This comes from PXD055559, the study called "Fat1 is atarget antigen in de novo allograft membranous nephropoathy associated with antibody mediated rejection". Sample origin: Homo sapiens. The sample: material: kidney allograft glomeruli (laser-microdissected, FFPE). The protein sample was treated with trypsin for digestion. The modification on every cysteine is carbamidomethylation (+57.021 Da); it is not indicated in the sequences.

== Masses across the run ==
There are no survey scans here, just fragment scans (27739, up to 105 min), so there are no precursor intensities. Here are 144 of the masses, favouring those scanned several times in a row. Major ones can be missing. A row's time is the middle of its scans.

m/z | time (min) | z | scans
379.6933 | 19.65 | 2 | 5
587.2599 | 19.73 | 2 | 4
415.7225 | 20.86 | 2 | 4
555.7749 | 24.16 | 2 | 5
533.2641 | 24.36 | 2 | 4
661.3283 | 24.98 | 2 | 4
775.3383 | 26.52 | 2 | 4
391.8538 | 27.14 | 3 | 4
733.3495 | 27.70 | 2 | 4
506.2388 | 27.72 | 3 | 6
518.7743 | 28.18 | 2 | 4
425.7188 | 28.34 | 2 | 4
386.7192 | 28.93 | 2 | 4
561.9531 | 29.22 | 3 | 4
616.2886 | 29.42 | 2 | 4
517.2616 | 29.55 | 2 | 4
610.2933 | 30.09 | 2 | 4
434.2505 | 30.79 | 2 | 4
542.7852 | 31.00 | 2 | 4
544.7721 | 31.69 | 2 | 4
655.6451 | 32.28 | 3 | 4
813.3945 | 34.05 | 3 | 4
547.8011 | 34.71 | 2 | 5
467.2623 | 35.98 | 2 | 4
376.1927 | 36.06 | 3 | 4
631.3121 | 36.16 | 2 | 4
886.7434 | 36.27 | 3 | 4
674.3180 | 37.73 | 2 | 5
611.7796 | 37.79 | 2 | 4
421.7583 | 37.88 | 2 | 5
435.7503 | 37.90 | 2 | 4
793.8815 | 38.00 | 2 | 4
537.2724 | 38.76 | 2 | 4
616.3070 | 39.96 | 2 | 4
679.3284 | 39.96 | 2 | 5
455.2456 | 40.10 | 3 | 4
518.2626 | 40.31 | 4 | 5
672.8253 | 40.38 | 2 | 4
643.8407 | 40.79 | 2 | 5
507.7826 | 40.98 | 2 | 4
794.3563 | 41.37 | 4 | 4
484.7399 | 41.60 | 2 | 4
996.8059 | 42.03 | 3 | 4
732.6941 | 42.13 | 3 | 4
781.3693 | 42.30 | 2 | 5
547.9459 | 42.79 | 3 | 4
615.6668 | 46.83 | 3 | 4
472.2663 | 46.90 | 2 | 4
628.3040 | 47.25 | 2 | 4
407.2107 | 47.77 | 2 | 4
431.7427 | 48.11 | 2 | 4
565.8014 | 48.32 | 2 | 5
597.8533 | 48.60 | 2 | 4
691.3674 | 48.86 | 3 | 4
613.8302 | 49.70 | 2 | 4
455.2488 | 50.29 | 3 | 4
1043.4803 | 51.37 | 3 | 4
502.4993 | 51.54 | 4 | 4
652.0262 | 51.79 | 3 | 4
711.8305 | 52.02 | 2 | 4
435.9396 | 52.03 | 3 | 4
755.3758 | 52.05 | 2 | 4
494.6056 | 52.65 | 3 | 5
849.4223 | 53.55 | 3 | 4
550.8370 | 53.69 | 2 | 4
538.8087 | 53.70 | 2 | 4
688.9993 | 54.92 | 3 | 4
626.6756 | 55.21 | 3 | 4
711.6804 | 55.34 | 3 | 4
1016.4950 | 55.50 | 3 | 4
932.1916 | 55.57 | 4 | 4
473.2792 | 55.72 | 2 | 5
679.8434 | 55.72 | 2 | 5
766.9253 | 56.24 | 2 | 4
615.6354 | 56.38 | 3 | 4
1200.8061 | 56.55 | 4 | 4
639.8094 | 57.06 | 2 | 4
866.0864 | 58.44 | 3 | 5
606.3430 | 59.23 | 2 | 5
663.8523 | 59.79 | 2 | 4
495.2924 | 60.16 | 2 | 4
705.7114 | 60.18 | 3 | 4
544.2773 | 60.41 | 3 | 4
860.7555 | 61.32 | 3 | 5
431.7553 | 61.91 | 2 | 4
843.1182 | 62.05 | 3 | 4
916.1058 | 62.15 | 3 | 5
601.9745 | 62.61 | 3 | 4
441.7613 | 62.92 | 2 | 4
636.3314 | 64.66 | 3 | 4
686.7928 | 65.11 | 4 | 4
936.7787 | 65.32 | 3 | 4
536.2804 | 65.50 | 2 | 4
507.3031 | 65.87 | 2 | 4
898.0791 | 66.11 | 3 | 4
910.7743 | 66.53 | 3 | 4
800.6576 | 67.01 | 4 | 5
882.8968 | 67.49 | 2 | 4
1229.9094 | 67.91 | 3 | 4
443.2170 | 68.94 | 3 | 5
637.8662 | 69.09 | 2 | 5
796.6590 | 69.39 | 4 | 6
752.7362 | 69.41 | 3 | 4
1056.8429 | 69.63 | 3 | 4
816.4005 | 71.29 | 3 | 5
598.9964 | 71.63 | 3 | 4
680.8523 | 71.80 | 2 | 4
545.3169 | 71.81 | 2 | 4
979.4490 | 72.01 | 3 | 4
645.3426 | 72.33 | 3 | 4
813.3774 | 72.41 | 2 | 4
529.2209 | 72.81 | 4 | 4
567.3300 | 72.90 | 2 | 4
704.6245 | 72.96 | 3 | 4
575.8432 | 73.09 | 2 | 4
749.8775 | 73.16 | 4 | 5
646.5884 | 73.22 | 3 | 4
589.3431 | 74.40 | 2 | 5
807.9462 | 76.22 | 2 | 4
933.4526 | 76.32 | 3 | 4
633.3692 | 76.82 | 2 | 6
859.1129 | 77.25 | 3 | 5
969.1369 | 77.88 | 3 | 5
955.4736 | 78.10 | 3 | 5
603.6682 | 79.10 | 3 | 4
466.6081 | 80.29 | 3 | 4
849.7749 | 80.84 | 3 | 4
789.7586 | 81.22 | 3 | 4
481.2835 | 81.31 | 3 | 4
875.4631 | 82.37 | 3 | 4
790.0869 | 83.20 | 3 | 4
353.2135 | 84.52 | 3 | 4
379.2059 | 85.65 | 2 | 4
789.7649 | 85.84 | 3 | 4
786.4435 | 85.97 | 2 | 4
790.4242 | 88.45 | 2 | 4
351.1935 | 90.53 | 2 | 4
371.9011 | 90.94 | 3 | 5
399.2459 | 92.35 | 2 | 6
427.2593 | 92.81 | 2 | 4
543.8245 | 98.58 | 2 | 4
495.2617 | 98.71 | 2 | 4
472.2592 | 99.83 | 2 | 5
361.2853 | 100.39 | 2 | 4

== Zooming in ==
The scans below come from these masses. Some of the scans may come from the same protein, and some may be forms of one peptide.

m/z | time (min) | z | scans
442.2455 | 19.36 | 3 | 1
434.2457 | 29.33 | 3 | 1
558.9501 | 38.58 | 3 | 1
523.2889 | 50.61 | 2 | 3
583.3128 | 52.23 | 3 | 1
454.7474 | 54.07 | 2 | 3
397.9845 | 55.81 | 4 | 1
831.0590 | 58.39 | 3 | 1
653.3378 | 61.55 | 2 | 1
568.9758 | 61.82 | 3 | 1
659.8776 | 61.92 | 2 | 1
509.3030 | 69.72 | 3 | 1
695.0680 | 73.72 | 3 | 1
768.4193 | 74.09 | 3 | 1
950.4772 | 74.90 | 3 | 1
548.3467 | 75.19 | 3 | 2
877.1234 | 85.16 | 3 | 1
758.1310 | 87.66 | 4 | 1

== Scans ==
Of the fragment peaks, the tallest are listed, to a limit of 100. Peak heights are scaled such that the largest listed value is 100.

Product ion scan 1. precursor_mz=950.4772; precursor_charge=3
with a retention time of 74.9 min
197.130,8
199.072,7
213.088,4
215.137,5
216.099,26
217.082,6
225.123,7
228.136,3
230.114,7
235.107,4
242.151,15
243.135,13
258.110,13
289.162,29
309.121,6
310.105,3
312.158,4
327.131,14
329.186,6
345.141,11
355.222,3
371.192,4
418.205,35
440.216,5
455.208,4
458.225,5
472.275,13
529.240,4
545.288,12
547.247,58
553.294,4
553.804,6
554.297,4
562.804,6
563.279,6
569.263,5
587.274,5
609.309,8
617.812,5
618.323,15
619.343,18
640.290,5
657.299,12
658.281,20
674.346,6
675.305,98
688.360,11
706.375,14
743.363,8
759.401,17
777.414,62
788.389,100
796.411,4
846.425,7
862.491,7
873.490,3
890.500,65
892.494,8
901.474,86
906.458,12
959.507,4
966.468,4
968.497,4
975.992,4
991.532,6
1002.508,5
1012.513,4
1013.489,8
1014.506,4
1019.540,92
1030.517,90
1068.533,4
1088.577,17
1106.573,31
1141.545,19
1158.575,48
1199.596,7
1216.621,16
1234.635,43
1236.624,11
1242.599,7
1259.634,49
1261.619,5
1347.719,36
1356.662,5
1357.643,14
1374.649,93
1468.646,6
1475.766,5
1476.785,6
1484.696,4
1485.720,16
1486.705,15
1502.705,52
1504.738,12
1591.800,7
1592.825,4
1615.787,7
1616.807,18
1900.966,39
Candidate sequences:
1. LTK[Methyl]DFSALESQLQDTQELLQEENR | 75%
2. LTKD[Methyl]FSALESQLQDTQELLQEENR | 15%
Positional isomers that this scan does not fully resolve.
Peak labels for the leading candidate: 289.16 [y2] | 418.21 [y3] | 547.25 [y4] | 675.31 [y5] | 788.39 [y6] | 901.47 [y7] | 1030.52 [y8] | 1158.58 [y9] | 1259.63 [y10] | 1374.65 [y11] | 1502.71 [y12] | 1615.79 [y13] | 215.14 [b2] | 472.28 [b4] | 619.34 [b5] | 706.38 [b6] | 777.41 [b7] | 890.50 [b8] | 1019.54 [b9] | 1106.57 [b10] | 1234.64 [b11] | 617.81 [b11²⁺] | 1347.72 [b12] | 1475.77 [b13] | 846.43 [b15²⁺] | 1216.62 [b21²⁺] | 529.24 [y4-H2O] | 657.30 [y5-H2O] | 658.28 [y5-NH3] | 1012.51 [y8-H2O] | 1013.49 [y8-NH3] | 1141.55 [y9-NH3] | 1242.60 [y10-NH3] | 1484.70 [y12-H2O] | 197.13 [b2-H2O] | 688.36 [b6-H2O] | 759.40 [b7-H2O] | 1002.51 [b9-NH3] | 1088.58 [b10-H2O] | 609.31 [b11-NH3²⁺] | 966.47 [b17-NH3²⁺] | 199.07 [ES-H2O internal] | 216.10 [SQ internal] | 217.08 [ES internal] | 225.12 [LE-H2O internal] | 230.11 [TQ internal] | 235.11 [FS internal] | 242.15 [QL internal] | 243.14 [LE internal] | 258.11 [QE internal] | 327.13 [ESQ-H2O internal] | 345.14 [ESQ internal] | 371.19 [QEL internal] | 458.23 [LESQ internal]

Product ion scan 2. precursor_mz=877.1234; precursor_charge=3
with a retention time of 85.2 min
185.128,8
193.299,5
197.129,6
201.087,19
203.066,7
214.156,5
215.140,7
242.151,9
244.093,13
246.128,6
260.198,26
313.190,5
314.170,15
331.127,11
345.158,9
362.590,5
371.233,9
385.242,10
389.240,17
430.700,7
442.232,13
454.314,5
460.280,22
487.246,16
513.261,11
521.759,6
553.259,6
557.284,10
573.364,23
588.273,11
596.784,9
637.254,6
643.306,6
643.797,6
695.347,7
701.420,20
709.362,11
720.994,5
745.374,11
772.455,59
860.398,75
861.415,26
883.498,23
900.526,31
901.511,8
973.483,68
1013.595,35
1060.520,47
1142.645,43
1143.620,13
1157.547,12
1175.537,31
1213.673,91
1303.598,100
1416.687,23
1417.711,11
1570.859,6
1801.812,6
Candidate sequences:
1. K[Methyl]LEGDSTDLSDQIAELQAQIAELK | 65%
2. KLE[Methyl]GDSTDLSDQIAELQAQIAELK | 15%
Positional isomers that this scan does not fully resolve.
Peak labels for the leading candidate: 260.20 [y2] | 389.24 [y3] | 460.28 [y4] | 573.36 [y5] | 701.42 [y6] | 772.46 [y7] | 900.53 [y8] | 1013.60 [y9] | 1142.65 [y10] | 1213.67 [y11] | 385.24 [b3] | 557.28 [b5] | 745.37 [b7] | 860.40 [b8] | 430.70 [b8²⁺] | 973.48 [b9] | 487.25 [b9²⁺] | 1060.52 [b10] | 1175.54 [b11] | 588.27 [b11²⁺] | 1303.60 [b12] | 1416.69 [b13] | 371.23 [y3-H2O] | 883.50 [y8-NH3] | 521.76 [b10-H2O²⁺] | 1157.55 [b11-H2O] | 643.31 [b12-H2O²⁺] | 643.80 [b12-NH3²⁺] | 185.13 [IA internal] | 201.09 [AE internal] | 203.07 [DS internal] | 214.16 [QI-CO internal] | 242.15 [QI internal] | 244.09 [DQ internal] | 313.19 [QIA internal] | 314.17 [IAE internal] | 331.13 [SDQ internal] | 442.23 [QIAE internal]

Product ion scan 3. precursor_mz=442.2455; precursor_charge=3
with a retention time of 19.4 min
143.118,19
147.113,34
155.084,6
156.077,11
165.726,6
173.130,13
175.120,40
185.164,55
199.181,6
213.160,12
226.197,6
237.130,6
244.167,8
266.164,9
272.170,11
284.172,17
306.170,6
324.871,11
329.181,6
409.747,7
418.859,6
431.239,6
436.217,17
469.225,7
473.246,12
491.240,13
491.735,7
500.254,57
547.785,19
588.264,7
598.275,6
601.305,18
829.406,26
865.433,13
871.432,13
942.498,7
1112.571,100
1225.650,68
Candidate sequences:
1. VLLQGK[Methyl]GDSEHK | 70%
2. VLLQGKGD[Methyl]SEHK | 10%
3. VLLQGKGDSE[Methyl]HK | 5%
Positional isomers that this scan does not fully resolve.
Peak labels for the leading candidate: 147.11 [y1] | 284.17 [y2] | 871.43 [y8] | 436.22 [y8²⁺] | 1112.57 [y10] | 1225.65 [y11] | 213.16 [b2] | 266.16 [y2-H2O] | 491.24 [y9-H2O²⁺] | 491.74 [y9-NH3²⁺] | 547.79 [y10-H2O²⁺] | 185.16 [a2]

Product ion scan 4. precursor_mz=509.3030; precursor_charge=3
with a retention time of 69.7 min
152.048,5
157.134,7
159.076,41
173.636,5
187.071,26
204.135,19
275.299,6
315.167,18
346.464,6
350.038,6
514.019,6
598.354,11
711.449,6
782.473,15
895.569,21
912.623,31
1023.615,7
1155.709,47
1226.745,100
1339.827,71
Candidate sequences:
1. GELANEVK[Dimethyl]VLLQGK | 35%
Peak labels: 204.14 [y2] | 912.62 [y8] | 1155.71 [y10] | 1226.75 [y11] | 1339.83 [y12] | 187.07 [b2] | 315.17 [y3-NH3] | 159.08 [a2]

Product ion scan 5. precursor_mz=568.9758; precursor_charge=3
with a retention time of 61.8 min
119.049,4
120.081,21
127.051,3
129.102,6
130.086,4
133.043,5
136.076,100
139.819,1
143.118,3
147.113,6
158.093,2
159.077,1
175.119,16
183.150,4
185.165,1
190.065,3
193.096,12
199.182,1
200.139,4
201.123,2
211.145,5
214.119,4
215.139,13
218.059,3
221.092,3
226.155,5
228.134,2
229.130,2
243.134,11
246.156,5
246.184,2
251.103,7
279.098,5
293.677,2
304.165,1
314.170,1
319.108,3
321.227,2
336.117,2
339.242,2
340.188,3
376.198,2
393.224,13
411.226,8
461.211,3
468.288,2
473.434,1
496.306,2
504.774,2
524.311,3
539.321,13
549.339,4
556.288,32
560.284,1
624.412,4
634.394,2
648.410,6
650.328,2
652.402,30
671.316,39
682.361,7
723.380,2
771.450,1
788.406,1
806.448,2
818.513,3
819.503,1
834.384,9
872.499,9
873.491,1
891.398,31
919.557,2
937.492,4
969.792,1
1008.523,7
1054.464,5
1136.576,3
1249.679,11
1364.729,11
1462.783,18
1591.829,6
Candidate sequences:
1. LEVNLQAMK[Dimethyl]AQFER | 90%
Peak labels: 175.12 [y1] | 304.17 [y2] | 650.33 [y5] | 806.45 [y6] | 937.49 [y7] | 1008.52 [y8] | 504.77 [y8²⁺] | 1136.58 [y9] | 1249.68 [y10] | 682.36 [y11²⁺] | 1462.78 [y12] | 1591.83 [y13] | 243.13 [b2] | 158.09 [y1-NH3] | 560.28 [y9-NH3²⁺] | 723.38 [y12-NH3²⁺] | 215.14 [a2] | 120.08 [immonium F]

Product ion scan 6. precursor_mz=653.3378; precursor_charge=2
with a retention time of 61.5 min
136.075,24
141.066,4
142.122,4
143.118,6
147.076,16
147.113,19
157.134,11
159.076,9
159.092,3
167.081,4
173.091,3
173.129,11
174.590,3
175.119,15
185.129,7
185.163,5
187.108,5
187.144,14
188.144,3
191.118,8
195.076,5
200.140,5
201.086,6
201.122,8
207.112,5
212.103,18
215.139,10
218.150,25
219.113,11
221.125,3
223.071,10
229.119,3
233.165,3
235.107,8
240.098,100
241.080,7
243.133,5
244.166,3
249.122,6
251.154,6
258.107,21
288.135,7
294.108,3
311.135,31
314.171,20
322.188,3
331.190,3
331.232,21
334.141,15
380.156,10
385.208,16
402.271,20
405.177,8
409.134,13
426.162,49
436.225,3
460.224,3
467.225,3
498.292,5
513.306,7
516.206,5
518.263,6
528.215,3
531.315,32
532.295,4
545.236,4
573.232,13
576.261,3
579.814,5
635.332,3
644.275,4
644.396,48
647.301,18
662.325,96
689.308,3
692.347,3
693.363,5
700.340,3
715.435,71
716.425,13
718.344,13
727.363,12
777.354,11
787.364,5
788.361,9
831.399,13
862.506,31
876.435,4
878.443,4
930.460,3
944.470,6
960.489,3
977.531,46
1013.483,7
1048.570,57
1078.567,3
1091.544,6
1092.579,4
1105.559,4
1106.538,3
Candidate sequences:
1. EQADFALEALAK | 50%
2. EQADFAIEALAK | 50%
These differ only by I and L, which have the same mass.
Peak labels for the leading candidate: 147.11 [y1] | 218.15 [y2] | 331.23 [y3] | 402.27 [y4] | 531.32 [y5] | 644.40 [y6] | 715.44 [y7] | 862.51 [y8] | 977.53 [y9] | 1048.57 [y10] | 258.11 [b2] | 200.14 [y2-H2O] | 201.12 [y2-NH3] | 513.31 [y5-H2O] | 579.81 [y11-H2O²⁺] | 240.10 [b2-H2O] | 241.08 [b2-NH3] | 311.14 [b3-H2O] | 426.16 [b4-H2O] | 573.23 [b5-H2O] | 644.28 [b6-H2O] | 157.13 [AL-CO internal] | 173.09 [EA-CO internal] | 185.13 [AL internal] | 191.12 [FA-CO internal] | 201.09 [EA internal] | 215.14 [LE-CO internal] | 219.11 [FA internal] | 243.13 [LE internal] | 314.17 [ALE internal] | 334.14 [ADF internal] | 385.21 [ALEA internal] | 405.18 [ADFA internal]

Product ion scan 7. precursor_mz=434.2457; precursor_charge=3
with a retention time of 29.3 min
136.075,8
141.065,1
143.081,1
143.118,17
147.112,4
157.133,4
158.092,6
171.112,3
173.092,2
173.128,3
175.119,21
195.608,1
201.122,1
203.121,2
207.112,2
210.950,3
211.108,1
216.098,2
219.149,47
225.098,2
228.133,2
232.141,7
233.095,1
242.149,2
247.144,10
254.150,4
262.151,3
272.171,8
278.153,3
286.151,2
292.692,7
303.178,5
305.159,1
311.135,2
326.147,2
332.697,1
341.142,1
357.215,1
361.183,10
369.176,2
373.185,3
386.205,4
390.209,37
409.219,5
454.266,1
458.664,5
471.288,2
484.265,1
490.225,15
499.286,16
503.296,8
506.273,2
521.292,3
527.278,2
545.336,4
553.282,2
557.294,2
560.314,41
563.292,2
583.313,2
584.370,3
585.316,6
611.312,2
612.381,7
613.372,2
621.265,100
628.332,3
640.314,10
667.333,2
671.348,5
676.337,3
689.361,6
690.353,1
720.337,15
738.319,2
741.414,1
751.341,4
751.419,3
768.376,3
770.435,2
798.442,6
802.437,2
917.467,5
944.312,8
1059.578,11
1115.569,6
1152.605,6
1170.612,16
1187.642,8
Candidate sequences:
1. LQK[Methyl]DLEGLSQR | 90%
Peak labels: 175.12 [y1] | 303.18 [y2] | 390.21 [y3] | 195.61 [y3²⁺] | 503.30 [y4] | 560.31 [y5] | 689.36 [y6] | 802.44 [y7] | 917.47 [y8] | 1059.58 [y9] | 1187.64 [y10] | 242.15 [b2] | 499.29 [b4] | 741.41 [b6] | 798.44 [b7] | 158.09 [y1-NH3] | 286.15 [y2-NH3] | 373.19 [y3-NH3] | 671.35 [y6-H2O] | 521.29 [y9-H2O²⁺] | 1170.61 [y10-NH3] | 585.32 [y10-H2O²⁺] | 471.29 [a4] | 770.44 [a7] | 386.21 [QK[Methyl]D internal]

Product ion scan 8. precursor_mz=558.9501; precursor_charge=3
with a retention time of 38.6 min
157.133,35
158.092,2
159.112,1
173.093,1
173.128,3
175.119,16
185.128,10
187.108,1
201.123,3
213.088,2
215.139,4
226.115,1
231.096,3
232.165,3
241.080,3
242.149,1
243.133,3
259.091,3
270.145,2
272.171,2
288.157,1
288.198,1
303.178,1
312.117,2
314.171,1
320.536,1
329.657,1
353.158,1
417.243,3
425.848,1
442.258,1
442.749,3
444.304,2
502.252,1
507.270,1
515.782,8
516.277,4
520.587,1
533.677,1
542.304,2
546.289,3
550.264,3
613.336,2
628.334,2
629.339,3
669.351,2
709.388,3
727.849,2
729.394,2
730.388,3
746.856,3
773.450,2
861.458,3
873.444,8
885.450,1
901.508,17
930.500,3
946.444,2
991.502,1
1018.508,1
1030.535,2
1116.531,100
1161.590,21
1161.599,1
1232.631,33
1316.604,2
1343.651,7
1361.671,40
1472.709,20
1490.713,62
Candidate sequences:
1. ALEEAMEQK[Dimethyl]AELER | 85%
Peak labels: 175.12 [y1] | 417.24 [y3] | 546.29 [y4] | 773.45 [y6] | 901.51 [y7] | 515.78 [y8²⁺] | 1161.59 [y9] | 1232.63 [y10] | 1361.67 [y11] | 1490.71 [y12] | 185.13 [b2] | 314.17 [b3] | 158.09 [y1-NH3] | 442.75 [y7-NH3²⁺] | 507.27 [y8-NH3²⁺] | 1343.65 [y11-H2O] | 1472.71 [y12-H2O] | 157.13 [a2] | 215.14 [LE-CO internal] | 231.10 [EE-CO internal] | 241.08 [EE-H2O internal] | 243.13 [LE internal] | 259.09 [EE internal]

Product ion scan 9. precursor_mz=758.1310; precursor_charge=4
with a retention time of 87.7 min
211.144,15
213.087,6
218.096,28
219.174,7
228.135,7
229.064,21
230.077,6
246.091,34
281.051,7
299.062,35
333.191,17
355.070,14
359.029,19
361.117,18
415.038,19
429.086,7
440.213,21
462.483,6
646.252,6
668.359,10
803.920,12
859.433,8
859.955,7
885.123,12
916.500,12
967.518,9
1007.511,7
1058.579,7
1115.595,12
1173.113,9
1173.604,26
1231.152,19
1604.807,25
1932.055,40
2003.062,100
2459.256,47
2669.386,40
Candidate sequences: no peptide assigned

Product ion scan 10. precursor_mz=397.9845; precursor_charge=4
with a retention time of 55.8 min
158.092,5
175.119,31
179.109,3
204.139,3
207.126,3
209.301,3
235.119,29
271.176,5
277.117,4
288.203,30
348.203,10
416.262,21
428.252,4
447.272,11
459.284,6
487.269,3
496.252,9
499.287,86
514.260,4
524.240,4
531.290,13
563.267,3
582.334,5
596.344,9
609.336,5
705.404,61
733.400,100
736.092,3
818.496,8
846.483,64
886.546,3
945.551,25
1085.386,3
Candidate sequences:
1. AGK[Methyl]LDPHLVLDQLR | 75%
2. AGKLD[Methyl]PHLVLDQLR | 10%
Positional isomers that this scan does not fully resolve.
Peak labels for the leading candidate: 175.12 [y1] | 288.20 [y2] | 416.26 [y3] | 531.29 [y4] | 271.18 [b3] | 499.29 [b5] | 596.34 [b6] | 733.40 [b7] | 846.48 [b8] | 945.55 [b9] | 158.09 [y1-NH3] | 514.26 [y4-NH3] | 705.40 [a7] | 207.13 [PH-CO internal] | 235.12 [PH internal] | 348.20 [PHL internal] | 428.25 [GK[Methyl]LD internal] | 447.27 [PHLV internal]

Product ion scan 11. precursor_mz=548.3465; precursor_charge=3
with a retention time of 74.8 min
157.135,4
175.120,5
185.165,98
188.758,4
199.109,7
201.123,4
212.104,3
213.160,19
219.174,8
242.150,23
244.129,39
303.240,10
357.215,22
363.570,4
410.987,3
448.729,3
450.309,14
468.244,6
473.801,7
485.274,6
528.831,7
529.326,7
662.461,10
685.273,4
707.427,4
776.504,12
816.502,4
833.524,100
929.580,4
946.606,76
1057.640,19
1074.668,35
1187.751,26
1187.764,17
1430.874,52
Candidate sequences:
1. VISGVLQLGNIVFK[Dimethyl]K | 80%
2. VISGVLQLGNIVFKK[Dimethyl] | 10%
Positional isomers that this scan does not fully resolve.
Peak labels for the leading candidate: 303.24 [y2] | 450.31 [y3] | 662.46 [y5] | 776.50 [y6] | 833.52 [y7] | 946.61 [y8] | 1074.67 [y9] | 1187.75 [y10] | 1430.87 [y13] | 213.16 [b2] | 357.22 [b4] | 816.50 [y7-NH3] | 929.58 [y8-NH3] | 1057.64 [y9-NH3] | 529.33 [y9-NH3²⁺] | 707.43 [y13-NH3²⁺] | 185.17 [a2] | 201.12 [IS internal] | 242.15 [LQ internal] | 244.13 [SGV internal]

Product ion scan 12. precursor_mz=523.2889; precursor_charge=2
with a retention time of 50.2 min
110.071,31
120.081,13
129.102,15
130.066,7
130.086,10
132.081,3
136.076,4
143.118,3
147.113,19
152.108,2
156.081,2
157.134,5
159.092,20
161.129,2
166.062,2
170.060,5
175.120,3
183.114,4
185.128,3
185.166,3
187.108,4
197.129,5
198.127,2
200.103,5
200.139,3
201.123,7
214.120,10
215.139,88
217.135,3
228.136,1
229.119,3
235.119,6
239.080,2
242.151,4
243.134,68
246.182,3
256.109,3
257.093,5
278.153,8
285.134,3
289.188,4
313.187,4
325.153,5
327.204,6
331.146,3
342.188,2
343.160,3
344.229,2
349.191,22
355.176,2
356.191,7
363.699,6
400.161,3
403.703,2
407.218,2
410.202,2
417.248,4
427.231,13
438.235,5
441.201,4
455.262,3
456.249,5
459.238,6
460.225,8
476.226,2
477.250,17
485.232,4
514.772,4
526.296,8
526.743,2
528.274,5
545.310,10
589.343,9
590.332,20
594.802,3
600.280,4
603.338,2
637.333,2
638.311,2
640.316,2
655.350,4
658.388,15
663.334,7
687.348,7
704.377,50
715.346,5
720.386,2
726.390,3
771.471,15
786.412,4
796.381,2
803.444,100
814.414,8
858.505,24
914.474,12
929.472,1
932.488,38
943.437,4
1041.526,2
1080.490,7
Against scan 5, this peptide measures about 659.34 Da lighter. The peaks in common include that scan's b2. Moved by the same mass: that scan's y7 to 278.15 (y2 here), y8 to 349.19 (y3 here), y10 to 590.33 (y5 here), y12 to 803.44 (y7 here), y13 to 932.49 (y8 here).
Candidate sequences:
1. LEVNLQAMK | 99%
Peak labels: 147.11 [y1] | 278.15 [y2] | 349.19 [y3] | 477.25 [y4] | 590.33 [y5] | 704.38 [y6] | 803.44 [y7] | 932.49 [y8] | 243.13 [b2] | 456.25 [b4] | 129.10 [y1-H2O] | 130.09 [y1-NH3] | 459.24 [y4-H2O] | 460.23 [y4-NH3] | 687.35 [y6-NH3] | 786.41 [y7-NH3] | 914.47 [y8-H2O] | 438.24 [b4-H2O] | 215.14 [a2] | 514.77 [parent-NH3²⁺] | 200.10 [QA internal] | 200.14 [NL-CO internal] | 201.12 [EV-CO internal] | 214.12 [VN internal] | 228.14 [NL internal] | 229.12 [EV internal] | 242.15 [LQ internal] | 313.19 [LQA internal] | 325.15 [EVN-H2O internal] | 327.20 [VNL internal] | 331.15 [QAM internal] | 343.16 [EVN internal] | 356.19 [NLQ internal] | 427.23 [NLQA internal] | 455.26 [VNLQ internal]

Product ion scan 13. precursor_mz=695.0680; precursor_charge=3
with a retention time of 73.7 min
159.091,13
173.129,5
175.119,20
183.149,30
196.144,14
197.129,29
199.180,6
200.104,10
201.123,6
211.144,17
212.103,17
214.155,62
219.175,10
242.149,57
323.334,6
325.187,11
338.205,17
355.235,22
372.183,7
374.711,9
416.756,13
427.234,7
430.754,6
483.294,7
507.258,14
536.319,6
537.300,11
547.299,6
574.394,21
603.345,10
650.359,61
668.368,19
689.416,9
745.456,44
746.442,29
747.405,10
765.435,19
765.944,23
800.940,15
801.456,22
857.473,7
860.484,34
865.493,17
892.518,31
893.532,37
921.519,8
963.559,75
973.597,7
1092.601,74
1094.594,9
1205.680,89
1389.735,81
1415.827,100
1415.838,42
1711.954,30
Candidate sequences:
1. QLLQANPILEAFGNAK[Dimethyl]TVK | 75%
2. QLLQANPILEAFGNAKTVK[Dimethyl] | 10%
Positional isomers that this scan does not fully resolve.
Peak labels for the leading candidate: 574.39 [y5] | 745.46 [y7] | 892.52 [y8] | 963.56 [y9] | 1092.60 [y10] | 1205.68 [y11] | 603.35 [y11²⁺] | 1415.83 [y13] | 921.52 [y17²⁺] | 242.15 [b2] | 355.24 [b3] | 483.29 [b4] | 668.37 [b6] | 765.44 [b7] | 1711.95 [y16-NH3] | 338.21 [b3-NH3] | 536.32 [b5-H2O] | 537.30 [b5-NH3] | 650.36 [b6-H2O] | 747.41 [b7-H2O] | 860.48 [b8-H2O] | 973.60 [b9-H2O] | 214.16 [a2] | 173.13 [TV-CO internal] | 183.15 [PI-CO internal] | 200.10 [QA internal] | 201.12 [TV internal] | 211.14 [PI internal] | 212.10 [NP internal] | 325.19 [NPI internal]

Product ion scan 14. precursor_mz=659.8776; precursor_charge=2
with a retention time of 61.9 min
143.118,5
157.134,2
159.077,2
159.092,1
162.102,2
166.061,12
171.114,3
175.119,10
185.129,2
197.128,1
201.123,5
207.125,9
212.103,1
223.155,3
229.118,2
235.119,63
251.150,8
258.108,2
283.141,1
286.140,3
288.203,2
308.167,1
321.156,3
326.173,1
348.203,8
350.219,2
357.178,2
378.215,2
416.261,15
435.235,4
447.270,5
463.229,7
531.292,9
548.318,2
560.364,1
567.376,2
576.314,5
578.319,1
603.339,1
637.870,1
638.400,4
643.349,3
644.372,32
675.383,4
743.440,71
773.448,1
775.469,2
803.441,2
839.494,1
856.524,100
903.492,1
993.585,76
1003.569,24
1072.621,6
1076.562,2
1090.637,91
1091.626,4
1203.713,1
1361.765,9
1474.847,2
Candidate sequences:
1. LDPHLVLDQLR | 99%
Peak labels: 175.12 [y1] | 288.20 [y2] | 416.26 [y3] | 531.29 [y4] | 644.37 [y5] | 743.44 [y6] | 856.52 [y7] | 993.59 [y8] | 1090.64 [y9] | 603.34 [y10²⁺] | 229.12 [b2] | 326.17 [b3] | 463.23 [b4] | 576.31 [b5] | 675.38 [b6] | 903.49 [b8] | 839.49 [y7-NH3] | 1072.62 [y9-H2O] | 201.12 [a2] | 435.24 [a4] | 548.32 [a5] | 207.13 [PH-CO internal] | 223.16 [HL-CO internal] | 235.12 [PH internal] | 251.15 [HL internal] | 348.20 [PHL internal] | 350.22 [HLV internal] | 357.18 [LDQ internal] | 447.27 [PHLV internal]

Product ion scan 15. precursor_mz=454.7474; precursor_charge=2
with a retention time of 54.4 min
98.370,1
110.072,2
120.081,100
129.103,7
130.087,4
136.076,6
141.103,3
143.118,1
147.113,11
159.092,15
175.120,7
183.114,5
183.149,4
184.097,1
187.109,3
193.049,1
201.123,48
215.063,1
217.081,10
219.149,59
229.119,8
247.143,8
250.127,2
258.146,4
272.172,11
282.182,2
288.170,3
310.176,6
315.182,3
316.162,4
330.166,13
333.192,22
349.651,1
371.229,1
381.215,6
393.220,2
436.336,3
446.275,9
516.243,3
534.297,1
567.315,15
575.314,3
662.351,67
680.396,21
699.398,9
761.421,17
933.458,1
Candidate sequences:
1. FVSELWK | 99%
Peak labels: 147.11 [y1] | 333.19 [y2] | 446.28 [y3] | 575.31 [y4] | 662.35 [y5] | 761.42 [y6] | 381.22 [y6²⁺] | 247.14 [b2] | 129.10 [y1-H2O] | 130.09 [y1-NH3] | 315.18 [y2-H2O] | 316.16 [b3-H2O] | 219.15 [a2] | 187.11 [VS internal] | 217.08 [SE internal] | 330.17 [SEL internal] | 516.24 [SELW internal] | 120.08 [immonium F] | 159.09 [immonium W]

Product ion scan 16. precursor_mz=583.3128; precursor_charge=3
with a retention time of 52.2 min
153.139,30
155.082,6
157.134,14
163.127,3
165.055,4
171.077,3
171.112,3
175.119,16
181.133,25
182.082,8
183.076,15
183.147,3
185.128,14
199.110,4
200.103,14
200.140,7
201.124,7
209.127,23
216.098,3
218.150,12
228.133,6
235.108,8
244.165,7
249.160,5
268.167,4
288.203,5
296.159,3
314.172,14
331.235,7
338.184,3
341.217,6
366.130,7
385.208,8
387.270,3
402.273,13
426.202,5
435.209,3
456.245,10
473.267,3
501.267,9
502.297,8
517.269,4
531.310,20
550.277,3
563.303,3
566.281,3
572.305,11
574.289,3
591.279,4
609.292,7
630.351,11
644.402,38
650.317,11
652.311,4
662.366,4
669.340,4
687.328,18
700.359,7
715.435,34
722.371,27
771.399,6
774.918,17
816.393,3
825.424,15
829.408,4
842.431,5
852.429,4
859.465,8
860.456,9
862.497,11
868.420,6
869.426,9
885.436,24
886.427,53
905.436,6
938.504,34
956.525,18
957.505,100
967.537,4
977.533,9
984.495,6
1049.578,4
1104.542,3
Candidate sequences:
1. AQTK[Methyl]EQADFAIEALAK | 60%
2. AQTK[Methyl]EQADFALEALAK | 25%
3. AQTKE[Methyl]QADFALEALAK | 5%
Peak labels for the leading candidate: 218.15 [y2] | 331.24 [y3] | 402.27 [y4] | 531.31 [y5] | 644.40 [y6] | 715.44 [y7] | 862.50 [y8] | 977.53 [y9] | 774.92 [y14²⁺] | 200.10 [b2] | 572.31 [b5] | 700.36 [b6] | 771.40 [b7] | 886.43 [b8] | 1104.54 [b10] | 200.14 [y2-H2O] | 201.12 [y2-NH3] | 183.08 [b2-NH3] | 868.42 [b8-H2O] | 435.21 [b8-NH3²⁺] | 296.16 [AIE-H2O internal] | 314.17 [AIE internal] | 385.21 [AIEA internal] | 501.27 [QTK[Methyl]E internal]

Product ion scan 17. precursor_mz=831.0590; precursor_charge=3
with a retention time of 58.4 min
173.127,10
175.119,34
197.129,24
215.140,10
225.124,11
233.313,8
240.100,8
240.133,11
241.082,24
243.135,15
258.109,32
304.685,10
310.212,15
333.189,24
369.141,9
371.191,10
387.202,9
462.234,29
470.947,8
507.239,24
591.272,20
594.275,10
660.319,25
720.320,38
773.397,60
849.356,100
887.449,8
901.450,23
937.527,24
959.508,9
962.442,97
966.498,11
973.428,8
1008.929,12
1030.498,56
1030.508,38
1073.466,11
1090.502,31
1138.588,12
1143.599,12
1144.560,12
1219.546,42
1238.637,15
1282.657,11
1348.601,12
Candidate sequences:
1. K[Methyl]M[Oxidation]QQNIQELEEQLEEEESAR | 85%
Peak labels: 175.12 [y1] | 333.19 [y3] | 462.23 [y4] | 591.27 [y5] | 720.32 [y6] | 849.36 [y7] | 962.44 [y8] | 1090.50 [y9] | 1219.55 [y10] | 1348.60 [y11] | 660.32 [b5] | 773.40 [b6] | 387.20 [b6²⁺] | 901.45 [b7] | 1030.50 [b8] | 1143.60 [b9] | 1073.47 [y9-NH3] | 966.50 [b8-CH4SO] | 507.24 [b8-NH3²⁺] | 215.14 [EL-CO internal] | 225.12 [EL-H2O internal] | 240.10 [QE-H2O internal] | 243.14 [EL internal] | 258.11 [QE internal] | 371.19 [IQE internal]

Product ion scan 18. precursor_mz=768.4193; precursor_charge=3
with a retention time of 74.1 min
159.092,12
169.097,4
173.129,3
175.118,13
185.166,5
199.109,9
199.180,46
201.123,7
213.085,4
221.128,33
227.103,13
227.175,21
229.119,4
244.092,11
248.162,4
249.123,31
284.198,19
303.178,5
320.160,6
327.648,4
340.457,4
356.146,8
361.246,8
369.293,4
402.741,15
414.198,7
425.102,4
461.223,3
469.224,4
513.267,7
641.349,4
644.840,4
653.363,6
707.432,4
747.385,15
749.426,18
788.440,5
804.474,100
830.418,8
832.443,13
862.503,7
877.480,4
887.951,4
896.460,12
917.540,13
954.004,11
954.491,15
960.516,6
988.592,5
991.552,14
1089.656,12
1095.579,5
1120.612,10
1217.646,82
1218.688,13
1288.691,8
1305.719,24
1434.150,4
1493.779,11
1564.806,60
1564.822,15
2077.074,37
Candidate sequences:
1. IIGLDQVAGMSETALPGAFK[Dimethyl]TR | 80%
Peak labels: 175.12 [y1] | 707.43 [y6] | 804.47 [y7] | 402.74 [y7²⁺] | 917.54 [y8] | 988.59 [y9] | 1089.66 [y10] | 1218.69 [y11] | 1305.72 [y12] | 653.36 [y12²⁺] | 1493.78 [y14] | 747.39 [y14²⁺] | 1564.82 [y15] | 832.44 [y16²⁺] | 896.46 [y17²⁺] | 954.00 [y18²⁺] | 2077.07 [y20] | 1095.58 [y21²⁺] | 227.18 [b2] | 284.20 [b3] | 1288.69 [y12-NH3] | 644.84 [y12-NH3²⁺] | 887.95 [y17-NH3²⁺] | 199.18 [a2] | 201.12 [LD-CO internal] | 229.12 [LD internal] | 244.09 [DQ internal] | 414.20 [GLDQ internal]

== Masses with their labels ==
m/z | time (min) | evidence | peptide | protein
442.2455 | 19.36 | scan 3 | VLLQGK[Methyl]GDSEHK (site uncertain) | MYH9
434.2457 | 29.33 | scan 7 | LQK[Methyl]DLEGLSQR | MYH9
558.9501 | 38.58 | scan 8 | ALEEAMEQK[Dimethyl]AELER | MYH9
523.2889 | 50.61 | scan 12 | LEVNLQAMK | MYH9
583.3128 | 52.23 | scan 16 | AQTK[Methyl]EQADFAIEALAK (site uncertain) | MYH9 (or a close relative)
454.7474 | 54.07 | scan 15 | FVSELWK | MYH9
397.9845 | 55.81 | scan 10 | AGK[Methyl]LDPHLVLDQLR (site uncertain) | MYH9 (or a close relative)
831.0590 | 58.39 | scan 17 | K[Methyl]M[Oxidation]QQNIQELEEQLEEEESAR | MYH9
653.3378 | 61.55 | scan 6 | EQADFALEALAK (I or L uncertain) | MYH9 (or a close relative)
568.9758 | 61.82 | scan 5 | LEVNLQAMK[Dimethyl]AQFER | MYH9
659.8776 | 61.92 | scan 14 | LDPHLVLDQLR | MYH9 (or a close relative)
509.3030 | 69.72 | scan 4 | GELANEVK[Dimethyl]VLLQGK (only a guess) | MYH9, if the peptide is right
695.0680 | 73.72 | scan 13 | QLLQANPILEAFGNAK[Dimethyl]TVK (site uncertain) | MYH9 (or a close relative)
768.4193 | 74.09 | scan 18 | IIGLDQVAGMSETALPGAFK[Dimethyl]TR (uncertain) | MYH9, if the peptide is right
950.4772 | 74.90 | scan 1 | LTK[Methyl]DFSALESQLQDTQELLQEENR (site uncertain) | MYH9
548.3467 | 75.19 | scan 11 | VISGVLQLGNIVFK[Dimethyl]K (site uncertain) | MYH9
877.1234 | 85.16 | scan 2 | K[Methyl]LEGDSTDLSDQIAELQAQIAELK (site uncertain) | MYH9
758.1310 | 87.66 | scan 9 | unlabelled | -

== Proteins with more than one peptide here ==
- Scans 1, 2, 3, 5, 6, 7, 8, 10, 11, 12, 13, 14, 15, 16 and 17: 15 peptides of Myosin-9 (MYH9, P35579). These scans cover residues 210-228, 342-356, 404-419, 607-613, 680-693, 940-959, 1052-1075, 1235-1246, 1299-1322, 1390-1400, 1484-1497 and 1558-1571 of its 1960 residues. 5 of the peptides could also come from a close relative. Scans 4 and 18 may belong here too.